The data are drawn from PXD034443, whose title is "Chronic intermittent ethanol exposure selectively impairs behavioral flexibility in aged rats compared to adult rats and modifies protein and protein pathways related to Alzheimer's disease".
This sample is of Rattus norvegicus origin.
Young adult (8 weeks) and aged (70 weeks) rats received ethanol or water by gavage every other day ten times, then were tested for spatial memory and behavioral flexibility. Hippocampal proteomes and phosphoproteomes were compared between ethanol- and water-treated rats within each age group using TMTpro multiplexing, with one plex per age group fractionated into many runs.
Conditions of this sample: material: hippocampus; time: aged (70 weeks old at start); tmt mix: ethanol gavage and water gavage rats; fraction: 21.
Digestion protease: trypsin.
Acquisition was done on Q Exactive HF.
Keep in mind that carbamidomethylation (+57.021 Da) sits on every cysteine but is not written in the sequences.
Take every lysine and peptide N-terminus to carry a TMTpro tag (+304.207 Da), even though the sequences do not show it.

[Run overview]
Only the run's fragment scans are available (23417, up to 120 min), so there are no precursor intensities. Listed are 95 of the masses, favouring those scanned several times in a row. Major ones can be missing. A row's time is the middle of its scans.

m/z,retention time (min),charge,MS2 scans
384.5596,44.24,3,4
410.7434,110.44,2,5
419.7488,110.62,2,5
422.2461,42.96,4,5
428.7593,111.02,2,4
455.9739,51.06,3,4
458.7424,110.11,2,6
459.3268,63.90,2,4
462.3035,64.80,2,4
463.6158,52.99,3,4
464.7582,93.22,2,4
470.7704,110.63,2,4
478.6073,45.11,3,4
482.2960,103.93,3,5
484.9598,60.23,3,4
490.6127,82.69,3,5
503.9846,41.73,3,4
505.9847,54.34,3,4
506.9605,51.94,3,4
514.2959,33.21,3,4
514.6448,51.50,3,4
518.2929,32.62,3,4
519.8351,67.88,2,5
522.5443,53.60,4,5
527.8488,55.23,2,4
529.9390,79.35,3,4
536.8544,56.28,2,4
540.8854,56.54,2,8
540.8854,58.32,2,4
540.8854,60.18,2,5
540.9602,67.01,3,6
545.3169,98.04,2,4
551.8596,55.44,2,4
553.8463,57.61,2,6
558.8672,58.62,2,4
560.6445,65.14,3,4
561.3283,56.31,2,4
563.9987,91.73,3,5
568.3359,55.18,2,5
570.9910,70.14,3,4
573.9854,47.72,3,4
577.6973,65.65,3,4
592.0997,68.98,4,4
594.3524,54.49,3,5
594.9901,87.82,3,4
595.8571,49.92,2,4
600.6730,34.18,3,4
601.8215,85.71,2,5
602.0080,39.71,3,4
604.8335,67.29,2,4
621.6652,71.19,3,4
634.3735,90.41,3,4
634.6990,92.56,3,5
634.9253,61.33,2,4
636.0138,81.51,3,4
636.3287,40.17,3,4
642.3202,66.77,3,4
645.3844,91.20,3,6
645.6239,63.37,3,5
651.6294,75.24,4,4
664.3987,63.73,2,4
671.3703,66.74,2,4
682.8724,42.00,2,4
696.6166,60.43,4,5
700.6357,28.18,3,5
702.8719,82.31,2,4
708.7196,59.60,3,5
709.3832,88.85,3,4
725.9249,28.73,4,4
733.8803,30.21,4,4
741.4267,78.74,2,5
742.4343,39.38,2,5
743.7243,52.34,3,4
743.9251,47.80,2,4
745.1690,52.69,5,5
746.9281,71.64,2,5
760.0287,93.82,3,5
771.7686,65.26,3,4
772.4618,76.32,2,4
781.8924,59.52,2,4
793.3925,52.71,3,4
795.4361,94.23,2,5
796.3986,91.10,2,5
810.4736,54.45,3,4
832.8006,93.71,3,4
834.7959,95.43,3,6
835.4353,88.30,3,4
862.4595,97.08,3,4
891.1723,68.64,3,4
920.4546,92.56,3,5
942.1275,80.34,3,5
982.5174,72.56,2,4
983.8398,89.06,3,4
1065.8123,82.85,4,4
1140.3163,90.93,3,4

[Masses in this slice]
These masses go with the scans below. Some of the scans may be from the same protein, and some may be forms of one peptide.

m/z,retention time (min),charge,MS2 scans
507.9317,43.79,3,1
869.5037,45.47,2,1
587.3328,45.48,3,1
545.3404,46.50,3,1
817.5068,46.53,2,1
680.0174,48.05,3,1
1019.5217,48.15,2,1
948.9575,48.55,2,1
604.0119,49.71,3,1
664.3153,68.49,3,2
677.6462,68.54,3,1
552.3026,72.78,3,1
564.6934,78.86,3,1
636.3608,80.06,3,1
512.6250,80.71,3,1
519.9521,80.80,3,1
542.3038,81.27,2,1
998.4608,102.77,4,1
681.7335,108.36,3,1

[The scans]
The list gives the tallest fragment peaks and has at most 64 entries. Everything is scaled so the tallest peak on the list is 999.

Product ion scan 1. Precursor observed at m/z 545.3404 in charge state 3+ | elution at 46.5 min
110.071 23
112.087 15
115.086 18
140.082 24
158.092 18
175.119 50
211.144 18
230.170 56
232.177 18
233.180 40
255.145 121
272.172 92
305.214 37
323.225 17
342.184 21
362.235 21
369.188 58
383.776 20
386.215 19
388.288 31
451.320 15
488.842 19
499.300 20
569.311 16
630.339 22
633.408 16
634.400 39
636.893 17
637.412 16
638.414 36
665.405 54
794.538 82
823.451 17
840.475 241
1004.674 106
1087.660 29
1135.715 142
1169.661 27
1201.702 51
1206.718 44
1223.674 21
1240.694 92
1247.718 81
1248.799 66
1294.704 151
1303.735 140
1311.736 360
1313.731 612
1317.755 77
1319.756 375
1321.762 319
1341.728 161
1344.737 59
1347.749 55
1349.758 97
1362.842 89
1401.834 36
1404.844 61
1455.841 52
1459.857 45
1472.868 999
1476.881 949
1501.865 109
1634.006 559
Matched peaks:
175.119	y1
272.172	y2
386.215	y3
499.300	y4
630.339	y5
840.475	y7
636.893	y8^2
362.235	b1
794.538	b2
1004.674	b4
1135.715	b5
1248.799	b6
1362.842	b7
158.092	y1-NH3
255.145	y2-NH3
369.188	y3-NH3
823.451	y7-NH3
1634.006	precursor
112.087	Imm-R-NH3
305.214	intact tag
Likeliest peptide: GKPLMLNPR - 99%
Source protein: Malic enzyme (Me2, A0A0G2K502)

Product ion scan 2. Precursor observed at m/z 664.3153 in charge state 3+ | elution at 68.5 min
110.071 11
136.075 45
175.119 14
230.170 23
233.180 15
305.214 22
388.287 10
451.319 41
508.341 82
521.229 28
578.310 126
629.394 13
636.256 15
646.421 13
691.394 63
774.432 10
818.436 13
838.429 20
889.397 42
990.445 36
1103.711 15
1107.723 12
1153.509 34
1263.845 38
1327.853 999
Matched peaks:
175.119	y1
521.229	y3
636.256	y4
889.397	y7
990.445	y8
1153.509	y9
578.310	b3
691.394	b4
838.429	b5
774.432	b5-CH4SO
136.075	Imm-Y
305.214	intact tag
Likeliest peptide: GTDIM[+15.9949]YTGT[-18.0106]LDCWR - 75% or GTDIM[+15.9949]YT[-18.0106]GTLDCWR - 10%
The site of the modification is ambiguous.
Source protein: ADP/ATP translocase 2 (Slc25a5, Q09073)

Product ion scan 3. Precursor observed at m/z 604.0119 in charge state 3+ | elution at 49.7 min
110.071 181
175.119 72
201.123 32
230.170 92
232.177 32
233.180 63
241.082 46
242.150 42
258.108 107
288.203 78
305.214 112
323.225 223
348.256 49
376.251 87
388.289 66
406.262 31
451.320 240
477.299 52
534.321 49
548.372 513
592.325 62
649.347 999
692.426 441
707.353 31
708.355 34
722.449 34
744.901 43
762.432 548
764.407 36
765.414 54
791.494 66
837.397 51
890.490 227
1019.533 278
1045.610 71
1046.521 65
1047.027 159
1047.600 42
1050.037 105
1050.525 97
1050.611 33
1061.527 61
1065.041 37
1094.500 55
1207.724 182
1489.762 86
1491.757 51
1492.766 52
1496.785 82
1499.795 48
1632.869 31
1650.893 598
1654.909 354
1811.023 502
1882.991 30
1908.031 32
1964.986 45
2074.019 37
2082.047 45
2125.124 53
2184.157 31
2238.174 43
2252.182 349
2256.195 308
Matched peaks:
451.320	y1
548.372	y2
692.426	y4
791.494	y5
376.251	b1
477.299	b2
534.321	b3
649.347	b4
762.432	b5
890.490	b6
1019.533	b7
348.256	a1
242.150	LQ internal
258.108	QE internal
305.214	intact tag
Likeliest peptide: ATGN[+0.9840]LQEVSGPK - 99%
Source protein: Oxidation resistance protein 1 (Oxr1, Q4V8B0)

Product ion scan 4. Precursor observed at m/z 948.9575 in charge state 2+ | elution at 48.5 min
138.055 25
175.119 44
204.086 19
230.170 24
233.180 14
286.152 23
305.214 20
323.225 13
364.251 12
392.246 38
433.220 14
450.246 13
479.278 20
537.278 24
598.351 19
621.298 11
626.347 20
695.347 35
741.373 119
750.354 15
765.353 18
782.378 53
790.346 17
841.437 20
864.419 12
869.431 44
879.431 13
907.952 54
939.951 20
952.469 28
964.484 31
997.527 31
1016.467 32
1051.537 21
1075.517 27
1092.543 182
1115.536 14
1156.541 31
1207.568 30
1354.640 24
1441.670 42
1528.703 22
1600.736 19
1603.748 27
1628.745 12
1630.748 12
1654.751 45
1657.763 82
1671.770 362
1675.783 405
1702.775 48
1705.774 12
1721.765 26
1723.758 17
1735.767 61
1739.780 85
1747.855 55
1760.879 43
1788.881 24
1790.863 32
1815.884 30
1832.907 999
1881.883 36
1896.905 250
Matched peaks:
175.119	y1
450.246	y3
537.278	y4
695.347	y6
782.378	y7
1156.541	y10
392.246	b1
479.278	b2
626.347	b3
741.373	b4
869.431	b5
1016.467	b6
1115.536	b7
286.152	y2-NH3
433.220	y3-NH3
621.298	y5-NH3
765.353	y7-NH3
864.419	y8-NH3
964.484	y9-CH4SO
1092.543	y10-CH4SO
1207.568	y11-CH4SO
1354.640	y12-CH4SO
1441.670	y13-CH4SO
952.469	b6-CH4SO
1051.537	b7-CH4SO
1705.774	b13-NH3
364.251	a1
598.351	a3
841.437	a5
939.951	precursor-H2O^2
1896.905	precursor
305.214	intact tag
Likeliest peptide: SSFDQM[+15.9949]VSGTSFQR - 99%
Source protein: 2-oxoglutarate dehydrogenase-like, mitochondrial (Ogdhl, D3ZQD3)

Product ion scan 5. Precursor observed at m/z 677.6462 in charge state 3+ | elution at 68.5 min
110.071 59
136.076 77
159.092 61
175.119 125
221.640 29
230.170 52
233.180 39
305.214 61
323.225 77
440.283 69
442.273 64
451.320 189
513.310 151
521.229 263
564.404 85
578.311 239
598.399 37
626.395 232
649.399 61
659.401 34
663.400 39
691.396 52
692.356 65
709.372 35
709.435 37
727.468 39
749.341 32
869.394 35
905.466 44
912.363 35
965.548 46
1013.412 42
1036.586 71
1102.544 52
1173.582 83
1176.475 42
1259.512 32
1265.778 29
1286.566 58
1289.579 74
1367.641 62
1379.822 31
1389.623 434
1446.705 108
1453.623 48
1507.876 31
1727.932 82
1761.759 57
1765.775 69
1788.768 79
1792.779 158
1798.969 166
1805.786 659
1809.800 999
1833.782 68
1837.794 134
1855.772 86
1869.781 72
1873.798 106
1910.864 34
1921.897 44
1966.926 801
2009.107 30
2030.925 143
Matched peaks:
175.119	y1
521.229	y3
1453.623	y11
578.311	b3
691.396	b4
1102.544	b7
912.363	y7-NH3
1013.412	y8-NH3
1176.475	y9-NH3
1389.623	y11-CH4SO
1446.705	b11-CH4SO
663.400	a4
2030.925	precursor
136.076	Imm-Y
159.092	Imm-W
305.214	intact tag
Likeliest peptide: GTDIM[+15.9949]YTGTLDCWR plus a sodium ion in place of a proton (+21.982 Da), site not determined - 40%
Source protein: ADP/ATP translocase 2 (Slc25a5, Q09073), if the peptide is right

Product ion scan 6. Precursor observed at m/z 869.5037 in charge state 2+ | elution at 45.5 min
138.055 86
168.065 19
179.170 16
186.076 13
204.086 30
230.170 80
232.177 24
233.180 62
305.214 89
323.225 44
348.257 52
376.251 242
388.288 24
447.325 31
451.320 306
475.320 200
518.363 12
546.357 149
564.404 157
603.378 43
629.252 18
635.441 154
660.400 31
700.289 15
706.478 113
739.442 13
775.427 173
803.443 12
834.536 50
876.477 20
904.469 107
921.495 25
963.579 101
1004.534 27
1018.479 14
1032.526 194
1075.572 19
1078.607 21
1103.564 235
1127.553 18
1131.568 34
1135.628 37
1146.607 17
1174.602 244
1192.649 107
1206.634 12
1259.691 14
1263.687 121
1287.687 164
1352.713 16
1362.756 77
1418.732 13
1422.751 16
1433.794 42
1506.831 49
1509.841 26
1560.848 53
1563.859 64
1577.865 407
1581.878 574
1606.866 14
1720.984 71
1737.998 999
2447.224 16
Matched peaks:
451.320	y1
564.404	y2
635.441	y3
706.478	y4
834.536	y5
963.579	y6
1078.607	y7
1135.628	y8
1192.649	y9
1263.687	y10
1362.756	y11
376.251	b1
475.320	b2
546.357	b3
603.378	b4
660.400	b5
775.427	b6
904.469	b7
1032.526	b8
1103.564	b9
1174.602	b10
1287.687	b11
348.257	a1
447.325	a2
518.363	a3
876.477	a7
1004.534	a8
1075.572	a9
1146.607	a10
1259.691	a11
1737.998	precursor
305.214	intact tag
Likeliest peptide: AVAGGDEQAAIK - 99%
Source protein: RanBP-type and C3HC4-type zinc finger-containing protein 1 (Rbck1, A6KHM8)

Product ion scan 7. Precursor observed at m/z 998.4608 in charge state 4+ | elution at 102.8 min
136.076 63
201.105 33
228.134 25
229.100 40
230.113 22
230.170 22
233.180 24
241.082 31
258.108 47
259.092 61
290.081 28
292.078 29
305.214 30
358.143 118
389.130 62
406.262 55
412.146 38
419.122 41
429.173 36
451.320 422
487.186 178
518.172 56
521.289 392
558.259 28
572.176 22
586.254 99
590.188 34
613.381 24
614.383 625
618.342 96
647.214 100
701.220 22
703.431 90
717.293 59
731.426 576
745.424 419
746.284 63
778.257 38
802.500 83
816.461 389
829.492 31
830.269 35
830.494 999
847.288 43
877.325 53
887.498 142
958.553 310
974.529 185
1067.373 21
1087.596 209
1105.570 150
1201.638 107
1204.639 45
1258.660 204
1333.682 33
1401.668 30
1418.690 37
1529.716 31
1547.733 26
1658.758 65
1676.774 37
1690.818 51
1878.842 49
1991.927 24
Matched peaks:
451.320	y1
614.383	y2
745.424	y3
816.461	y4
887.498	y5
974.529	y6
1105.570	y7
1204.639	y8
1333.682	y9
1690.818	y12
406.262	b1
521.289	b2
618.342	b3
731.426	b4
830.494	b5
958.553	b6
1087.596	b7
1201.638	b8
1258.660	b9
1418.690	b10
1547.733	b11
1676.774	b12
1401.668	b10-NH3
1529.716	b11-H2O
1658.758	b12-H2O
1878.842	b14-H2O
1991.927	b15-H2O
703.431	a4
802.500	a5
201.105	PM-CO internal
228.134	VQ internal
229.100	PM internal
230.113	SAA internal
241.082	EE-H2O internal
258.108	QE internal
259.092	EE internal
290.081	CE internal
292.078	MC internal
358.143	PME internal
389.130	MCP internal
419.122	CEE internal
429.173	QENG internal
487.186	PMEE internal
518.172	CPME internal
586.254	PMEEV internal
717.293	PMEEVM internal
136.076	Imm-Y
305.214	intact tag
Likeliest peptide: TDPLVQENGCEEYGIMCPMEEVMSAAMYK - 99%
Source protein: Oxidation resistance protein 1 (Oxr1, Q4V8B0)

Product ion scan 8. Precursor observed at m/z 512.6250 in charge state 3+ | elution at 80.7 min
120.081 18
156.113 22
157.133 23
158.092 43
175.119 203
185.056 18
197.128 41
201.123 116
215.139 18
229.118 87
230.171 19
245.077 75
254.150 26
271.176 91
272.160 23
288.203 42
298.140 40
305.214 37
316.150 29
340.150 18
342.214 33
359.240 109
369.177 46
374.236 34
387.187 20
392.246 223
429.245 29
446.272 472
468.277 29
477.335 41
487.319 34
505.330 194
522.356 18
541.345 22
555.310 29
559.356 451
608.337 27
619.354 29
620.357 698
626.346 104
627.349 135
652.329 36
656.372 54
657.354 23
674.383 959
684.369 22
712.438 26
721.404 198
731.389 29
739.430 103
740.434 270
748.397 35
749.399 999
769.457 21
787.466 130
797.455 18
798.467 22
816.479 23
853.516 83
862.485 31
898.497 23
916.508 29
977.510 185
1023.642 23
Matched peaks:
175.119	y1
288.203	y2
359.240	y3
446.272	y4
559.356	y5
674.383	y6
787.466	y7
916.508	y8
392.246	b1
505.330	b2
620.357	b3
749.399	b4
862.485	b5
977.510	b6
158.092	y1-NH3
271.176	y2-NH3
342.214	y3-NH3
429.245	y4-NH3
541.345	y5-H2O
656.372	y6-H2O
657.354	y6-NH3
769.457	y7-H2O
898.497	y8-H2O
487.319	b2-H2O
731.389	b4-H2O
477.335	a2
721.404	a4
201.123	LS internal
229.118	LD internal
245.077	DE internal
254.150	LSA-H2O internal
272.160	LSA internal
298.140	DLS-H2O internal
316.150	DLS internal
387.187	DLSA internal
305.214	intact tag
Likeliest peptide: SLDEIDLSALR - 99%
Source protein: non-specific serine/threonine protein kinase (Tnik, A0A0G2K490)

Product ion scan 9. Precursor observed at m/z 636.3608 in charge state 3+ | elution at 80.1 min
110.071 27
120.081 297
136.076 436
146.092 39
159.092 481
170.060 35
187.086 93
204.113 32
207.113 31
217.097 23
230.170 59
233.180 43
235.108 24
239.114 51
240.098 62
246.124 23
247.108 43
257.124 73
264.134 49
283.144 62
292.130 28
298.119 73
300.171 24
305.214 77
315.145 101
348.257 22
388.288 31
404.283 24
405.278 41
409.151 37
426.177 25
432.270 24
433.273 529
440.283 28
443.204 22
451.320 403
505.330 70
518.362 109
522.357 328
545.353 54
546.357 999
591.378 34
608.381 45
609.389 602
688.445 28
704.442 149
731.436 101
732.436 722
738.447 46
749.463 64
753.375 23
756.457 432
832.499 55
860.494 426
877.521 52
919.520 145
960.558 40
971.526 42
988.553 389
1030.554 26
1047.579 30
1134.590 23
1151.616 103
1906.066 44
Matched peaks:
451.320	y1
522.357	y2
609.389	y3
756.457	y4
919.520	y5
1047.579	y6
433.273	b1
546.357	b2
732.436	b3
860.494	b4
988.553	b5
1151.616	b6
505.330	y2-NH3
591.378	y3-H2O
738.447	y4-H2O
1030.554	y6-NH3
971.526	b5-NH3
1134.590	b6-NH3
405.278	a1
518.362	a2
704.442	a3
832.499	a4
960.558	a5
207.113	FS-CO internal
217.097	FS-H2O internal
235.108	FS internal
257.124	QQ internal
264.134	QY-CO internal
292.130	QY internal
300.171	IW internal
315.145	WQ internal
443.204	WQQ internal
120.081	Imm-F
136.076	Imm-Y
159.092	Imm-W
305.214	intact tag
Likeliest peptide: QIWQQYFSAK - 99%
Source protein: ATP synthase mitochondrial F1 complex assembly factor 1 (Predicted), isoform CRA_a (Atpaf1, A6JZ48)

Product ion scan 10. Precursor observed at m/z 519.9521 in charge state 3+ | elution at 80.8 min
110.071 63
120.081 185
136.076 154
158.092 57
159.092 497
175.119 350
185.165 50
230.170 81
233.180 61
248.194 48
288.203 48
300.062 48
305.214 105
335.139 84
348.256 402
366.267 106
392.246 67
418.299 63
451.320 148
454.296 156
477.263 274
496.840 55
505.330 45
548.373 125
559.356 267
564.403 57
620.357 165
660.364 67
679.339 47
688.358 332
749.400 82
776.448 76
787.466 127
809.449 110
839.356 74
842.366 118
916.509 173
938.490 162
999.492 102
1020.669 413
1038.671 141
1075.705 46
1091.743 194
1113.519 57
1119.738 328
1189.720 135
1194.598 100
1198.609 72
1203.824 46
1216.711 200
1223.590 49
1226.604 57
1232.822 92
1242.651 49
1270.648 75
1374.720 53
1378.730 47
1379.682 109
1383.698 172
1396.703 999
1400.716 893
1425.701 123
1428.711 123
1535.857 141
Against scan 8, this peptide measures about 21.98 Da heavier. Shared peaks include that scan's b1, b2, b3, b4, y1, y2 and y5. Shifted by that mass: scan 8's b6 to 999.492, y7 to 809.449, y8 to 938.490.
Matched peaks:
175.119	y1
288.203	y2
559.356	y5
809.449	y7
938.490	y8
392.246	b1
505.330	b2
620.357	b3
749.400	b4
999.492	b6
1270.648	b9
158.092	y1-NH3
679.339	y6-NH3
1242.651	a9
305.214	intact tag
Likeliest peptide: SLDEIDLSALR with a sodium ion in place of a proton (+21.982 Da) (unlocalised) - 90%
Source protein: non-specific serine/threonine protein kinase (Tnik, A0A0G2K490)

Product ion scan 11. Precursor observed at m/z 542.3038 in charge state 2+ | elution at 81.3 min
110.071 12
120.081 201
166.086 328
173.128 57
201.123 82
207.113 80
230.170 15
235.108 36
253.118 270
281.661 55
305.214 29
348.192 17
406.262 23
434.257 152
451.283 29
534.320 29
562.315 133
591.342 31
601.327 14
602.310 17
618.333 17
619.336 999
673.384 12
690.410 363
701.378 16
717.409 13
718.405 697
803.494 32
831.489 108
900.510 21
Matched peaks:
166.086	y1
253.118	y2
434.257	b1
562.315	b2
619.336	b3
718.405	b4
831.489	b5
235.108	y2-H2O
348.192	y3-H2O
601.327	b3-H2O
602.310	b3-NH3
701.378	b4-NH3
900.510	b6-H2O
406.262	a1
534.320	a2
591.342	a3
690.410	a4
803.494	a5
173.128	LS-CO internal
201.123	LS internal
120.081	Imm-F
305.214	intact tag
Likeliest peptide: EQGVLSF - 99%
Source protein: ADP/ATP translocase 2 (Slc25a5, Q09073)

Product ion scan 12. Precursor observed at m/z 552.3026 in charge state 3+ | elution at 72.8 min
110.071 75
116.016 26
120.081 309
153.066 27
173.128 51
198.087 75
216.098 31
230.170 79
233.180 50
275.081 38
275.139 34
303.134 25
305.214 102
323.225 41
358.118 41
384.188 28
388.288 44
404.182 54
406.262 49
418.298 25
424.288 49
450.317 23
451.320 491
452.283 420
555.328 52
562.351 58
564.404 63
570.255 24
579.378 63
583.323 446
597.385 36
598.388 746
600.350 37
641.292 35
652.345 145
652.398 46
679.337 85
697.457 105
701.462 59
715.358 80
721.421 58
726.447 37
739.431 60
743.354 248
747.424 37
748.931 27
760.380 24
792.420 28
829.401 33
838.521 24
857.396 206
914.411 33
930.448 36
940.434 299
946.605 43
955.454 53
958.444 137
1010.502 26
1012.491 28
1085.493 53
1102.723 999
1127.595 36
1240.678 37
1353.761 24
Matched peaks:
451.320	y1
598.388	y2
697.457	y3
452.283	b1
583.323	b2
743.354	b3
857.396	b4
958.444	b5
940.434	b5-H2O
424.288	a1
555.328	a2
715.358	a3
829.401	a4
930.448	a5
198.087	NT-H2O internal
216.098	NT internal
275.081	CN internal
120.081	Imm-F
305.214	intact tag
Likeliest peptide: FMCNTVFK - 99%
Source protein: Phosphatidylinositol 4-phosphate 5-kinase type-1 alpha (Pip5k1a, D3ZSI8)

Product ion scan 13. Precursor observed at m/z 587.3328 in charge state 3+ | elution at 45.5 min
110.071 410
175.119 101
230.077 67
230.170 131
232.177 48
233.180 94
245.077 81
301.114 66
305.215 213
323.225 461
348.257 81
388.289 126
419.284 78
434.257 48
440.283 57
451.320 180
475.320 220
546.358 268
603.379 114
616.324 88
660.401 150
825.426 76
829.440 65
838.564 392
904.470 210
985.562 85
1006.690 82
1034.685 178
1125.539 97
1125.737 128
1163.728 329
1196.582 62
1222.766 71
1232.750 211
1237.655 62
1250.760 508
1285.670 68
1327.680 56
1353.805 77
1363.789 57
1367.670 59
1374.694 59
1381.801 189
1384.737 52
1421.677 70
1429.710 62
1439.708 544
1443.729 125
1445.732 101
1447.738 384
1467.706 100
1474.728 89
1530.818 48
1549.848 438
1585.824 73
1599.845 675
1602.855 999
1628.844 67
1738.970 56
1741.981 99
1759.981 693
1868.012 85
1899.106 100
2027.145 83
Matched peaks:
451.320	y1
985.562	y6
1285.670	y10
1384.737	y11
475.320	b2
546.358	b3
603.379	b4
660.401	b5
1125.539	b9
1196.582	b10
348.257	a1
1759.981	precursor
305.215	intact tag
Likeliest peptide: AVAGGDEQAAIK, carrying a sodium ion in place of a proton (+21.982 Da) at an undetermined site - 40%
Source protein: RanBP-type and C3HC4-type zinc finger-containing protein 1 (Rbck1, A6KHM8), if the peptide is right

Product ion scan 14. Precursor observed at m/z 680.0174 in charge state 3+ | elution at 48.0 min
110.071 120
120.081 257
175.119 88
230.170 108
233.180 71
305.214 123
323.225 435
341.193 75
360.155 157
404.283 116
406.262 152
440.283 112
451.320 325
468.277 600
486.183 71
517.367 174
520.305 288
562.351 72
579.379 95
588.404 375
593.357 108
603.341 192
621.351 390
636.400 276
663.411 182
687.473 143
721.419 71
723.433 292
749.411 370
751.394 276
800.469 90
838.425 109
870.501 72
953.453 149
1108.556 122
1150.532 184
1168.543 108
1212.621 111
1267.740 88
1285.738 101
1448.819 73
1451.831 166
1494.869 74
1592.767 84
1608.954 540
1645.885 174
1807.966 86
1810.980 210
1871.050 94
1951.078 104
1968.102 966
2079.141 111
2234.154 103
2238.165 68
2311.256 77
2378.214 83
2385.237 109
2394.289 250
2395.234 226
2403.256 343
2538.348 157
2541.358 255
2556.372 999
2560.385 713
Matched peaks:
451.320	y1
579.379	y2
636.400	y3
723.433	y4
870.501	y5
468.277	b1
751.394	b4
838.425	b5
953.453	b6
1168.543	b8
562.351	y2-NH3
1150.532	b8-H2O
440.283	a1
486.183	PGESD internal
120.081	Imm-F
305.214	intact tag
Likeliest peptide: YPGESDQSFSGQK - 99%
Source protein: RING-type E3 ubiquitin transferase (Dzip3, D4A1V8)

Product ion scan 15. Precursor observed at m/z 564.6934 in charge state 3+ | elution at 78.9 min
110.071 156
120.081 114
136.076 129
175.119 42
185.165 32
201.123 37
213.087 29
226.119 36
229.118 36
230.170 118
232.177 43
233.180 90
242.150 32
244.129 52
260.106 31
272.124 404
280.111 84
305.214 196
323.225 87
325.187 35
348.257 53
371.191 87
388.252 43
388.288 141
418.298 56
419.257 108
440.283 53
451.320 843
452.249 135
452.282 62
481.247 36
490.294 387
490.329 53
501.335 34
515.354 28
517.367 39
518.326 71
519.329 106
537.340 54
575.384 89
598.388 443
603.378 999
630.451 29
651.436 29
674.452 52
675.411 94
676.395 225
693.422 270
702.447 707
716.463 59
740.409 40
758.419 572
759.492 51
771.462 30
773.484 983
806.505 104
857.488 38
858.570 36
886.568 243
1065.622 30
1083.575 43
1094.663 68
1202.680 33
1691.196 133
Matched peaks:
451.320	y1
693.422	y3
806.505	y4
490.294	b2
603.378	b3
702.447	b4
773.484	b5
886.568	b6
675.411	y3-H2O
676.395	y3-NH3
575.384	a3
674.452	a4
858.570	a6
242.150	QI internal
305.214	intact tag
Likeliest peptide: GQIVALLQNK - 99%
Source protein: Rho guanine nucleotide exchange factor 37 (Arhgef37, A1IGU3)

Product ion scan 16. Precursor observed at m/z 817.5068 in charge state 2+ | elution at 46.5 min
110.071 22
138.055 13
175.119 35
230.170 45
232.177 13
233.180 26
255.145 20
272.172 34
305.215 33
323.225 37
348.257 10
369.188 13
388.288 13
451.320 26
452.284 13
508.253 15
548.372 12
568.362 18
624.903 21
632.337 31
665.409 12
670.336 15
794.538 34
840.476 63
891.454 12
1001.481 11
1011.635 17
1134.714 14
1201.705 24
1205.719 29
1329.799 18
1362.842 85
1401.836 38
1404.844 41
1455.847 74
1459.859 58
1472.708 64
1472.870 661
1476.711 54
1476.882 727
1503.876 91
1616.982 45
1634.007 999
Same neutral mass as scan 1, in a different charge state and at about the same time. Recurring here: that scan's b2, b7, y1, y2 and y7.
Matched peaks:
175.119	y1
272.172	y2
840.476	y7
794.538	b2
568.362	b5^2
624.903	b6^2
1362.842	b7
255.145	y2-NH3
369.188	y3-NH3
1634.007	precursor
305.215	intact tag
Likeliest peptide: GKPLMLNPR - 90%
Source protein: Malic enzyme (Me2, A0A0G2K502)

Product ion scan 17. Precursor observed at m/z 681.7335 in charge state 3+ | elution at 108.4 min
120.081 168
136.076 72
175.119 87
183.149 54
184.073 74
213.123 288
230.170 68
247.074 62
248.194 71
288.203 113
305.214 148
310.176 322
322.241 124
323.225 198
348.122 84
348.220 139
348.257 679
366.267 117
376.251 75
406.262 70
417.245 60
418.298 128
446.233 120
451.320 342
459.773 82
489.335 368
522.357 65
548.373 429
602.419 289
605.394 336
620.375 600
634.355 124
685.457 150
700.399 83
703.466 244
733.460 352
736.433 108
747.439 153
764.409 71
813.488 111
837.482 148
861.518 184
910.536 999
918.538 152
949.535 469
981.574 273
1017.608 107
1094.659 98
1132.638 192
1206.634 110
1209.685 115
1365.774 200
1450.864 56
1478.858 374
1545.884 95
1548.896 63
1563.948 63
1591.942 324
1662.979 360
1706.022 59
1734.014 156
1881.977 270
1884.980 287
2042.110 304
Matched peaks: no ion series assigned
Likeliest peptide: no reliable match

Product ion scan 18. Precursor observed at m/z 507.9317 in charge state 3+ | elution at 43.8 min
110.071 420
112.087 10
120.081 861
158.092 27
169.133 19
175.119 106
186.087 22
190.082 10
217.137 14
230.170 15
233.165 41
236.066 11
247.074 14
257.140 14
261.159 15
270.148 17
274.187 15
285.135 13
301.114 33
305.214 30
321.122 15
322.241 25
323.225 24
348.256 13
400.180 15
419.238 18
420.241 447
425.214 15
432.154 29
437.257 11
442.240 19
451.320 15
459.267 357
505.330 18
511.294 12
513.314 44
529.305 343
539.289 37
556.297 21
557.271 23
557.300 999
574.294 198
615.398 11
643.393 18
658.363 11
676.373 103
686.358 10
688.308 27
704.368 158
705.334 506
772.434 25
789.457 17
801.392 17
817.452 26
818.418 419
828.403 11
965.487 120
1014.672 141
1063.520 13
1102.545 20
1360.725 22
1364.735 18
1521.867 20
Matched peaks:
175.119	y1
274.187	y2
459.267	y4
574.294	y5
705.334	y6
818.418	y7
965.487	y8
1102.545	y9
420.241	b1
557.300	b2
704.368	b3
817.452	b4
1063.520	b6
158.092	y1-NH3
442.240	y4-NH3
557.271	y5-NH3
688.308	y6-NH3
801.392	y7-NH3
539.289	b2-H2O
270.148	b2-H2O^2
686.358	b3-H2O
529.305	a2
676.373	a3
789.457	a4
186.087	GQ internal
233.165	FL-CO internal
247.074	MD internal
257.140	HF-CO internal
261.159	FL internal
285.135	HF internal
301.114	DGQ internal
400.180	DGQV internal
432.154	MDGQ internal
110.071	Imm-H
112.087	Imm-R-NH3
120.081	Imm-F
305.214	intact tag
Likeliest peptide: DHFLMDGQVR - 99%
Source protein: Semaphorin 4B (Sema4b, F1LSV0)

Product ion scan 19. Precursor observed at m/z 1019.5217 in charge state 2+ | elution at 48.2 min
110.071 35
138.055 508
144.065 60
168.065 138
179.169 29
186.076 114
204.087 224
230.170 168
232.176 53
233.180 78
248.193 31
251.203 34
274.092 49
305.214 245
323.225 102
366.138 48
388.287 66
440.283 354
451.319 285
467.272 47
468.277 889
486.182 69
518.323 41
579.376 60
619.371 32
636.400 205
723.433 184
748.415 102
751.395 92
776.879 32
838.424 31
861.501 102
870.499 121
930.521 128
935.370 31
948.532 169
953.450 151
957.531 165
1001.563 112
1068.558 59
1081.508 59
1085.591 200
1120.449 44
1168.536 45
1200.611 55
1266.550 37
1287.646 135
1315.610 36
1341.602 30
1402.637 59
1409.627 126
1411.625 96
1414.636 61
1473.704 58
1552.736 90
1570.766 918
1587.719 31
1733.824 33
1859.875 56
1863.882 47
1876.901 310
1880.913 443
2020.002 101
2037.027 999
The same neutral mass as scan 14, in a different charge state and at about the same time. Recurring here: that scan's b5, b6, b8, y1, y2, y3, y4 and y5.
Matched peaks:
451.319	y1
579.376	y2
636.400	y3
723.433	y4
870.499	y5
957.531	y6
1085.591	y7
1200.611	y8
1287.646	y9
1473.704	y11
1570.766	y12
468.277	b1
751.395	b4
838.424	b5
953.450	b6
1081.508	b7
1168.536	b8
1315.610	b9
1402.637	b10
1587.719	b12
619.371	y3-NH3
1068.558	y7-NH3
1552.736	y12-H2O
776.879	y12-H2O^2
440.283	a1
486.182	PGESD internal
305.214	intact tag
Likeliest peptide: YPGESDQSFSGQK - 99%
Source protein: RING-type E3 ubiquitin transferase (Dzip3, D4A1V8)

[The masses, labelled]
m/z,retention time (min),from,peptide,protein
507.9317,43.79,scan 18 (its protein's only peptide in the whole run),DHFLMDGQVR,Sema4b (rests on one peptide)
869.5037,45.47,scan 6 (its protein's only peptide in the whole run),AVAGGDEQAAIK,Rbck1 (rests on one peptide)
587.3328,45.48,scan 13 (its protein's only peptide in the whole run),AVAGGDEQAAIK with a sodium ion in place of a proton (+21.982 Da); the site is not settled (only a guess),"Rbck1, if the peptide is right (rests on one peptide)"
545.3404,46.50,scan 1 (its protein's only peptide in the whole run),GKPLMLNPR,Me2 (rests on one peptide)
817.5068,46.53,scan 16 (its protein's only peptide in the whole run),GKPLMLNPR,Me2 (rests on one peptide)
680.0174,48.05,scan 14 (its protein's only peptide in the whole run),YPGESDQSFSGQK,Dzip3 (rests on one peptide)
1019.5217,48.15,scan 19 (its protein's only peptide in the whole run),YPGESDQSFSGQK,Dzip3 (rests on one peptide)
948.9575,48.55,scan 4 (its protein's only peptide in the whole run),SSFDQM[+15.9949]VSGTSFQR,Ogdhl (rests on one peptide)
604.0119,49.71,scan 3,ATGN[+0.9840]LQEVSGPK,Oxr1
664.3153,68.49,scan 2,GTDIM[+15.9949]YTGT[-18.0106]LDCWR (site uncertain),Slc25a5
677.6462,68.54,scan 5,"GTDIM[+15.9949]YTGTLDCWR, carrying a sodium ion in place of a proton (+21.982 Da) at an undetermined site (only a guess)","Slc25a5, if the peptide is right"
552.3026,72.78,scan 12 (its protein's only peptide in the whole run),FMCNTVFK,Pip5k1a (rests on one peptide)
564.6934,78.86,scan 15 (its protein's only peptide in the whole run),GQIVALLQNK,Arhgef37 (rests on one peptide)
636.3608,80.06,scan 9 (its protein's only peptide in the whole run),QIWQQYFSAK,Atpaf1 (rests on one peptide)
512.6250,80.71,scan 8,SLDEIDLSALR,Tnik
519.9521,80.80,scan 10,SLDEIDLSALR + a sodium ion in place of a proton (+21.982 Da) (site open),Tnik
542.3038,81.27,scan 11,EQGVLSF,Slc25a5
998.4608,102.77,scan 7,TDPLVQENGCEEYGIMCPMEEVMSAAMYK,Oxr1
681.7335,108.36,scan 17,not assigned,-

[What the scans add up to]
- Scans 2 and 11: 2 peptides of ADP/ATP translocase 2 (Slc25a5, Q09073). These scans cover residues 64-70 and 246-259 of its 298 residues. Scan 5 may belong here too.
- Scans 3 and 7: 2 peptides of Oxidation resistance protein 1 (Oxr1, Q4V8B0). These scans cover residues 240-268 and 420-431 of its 839 residues.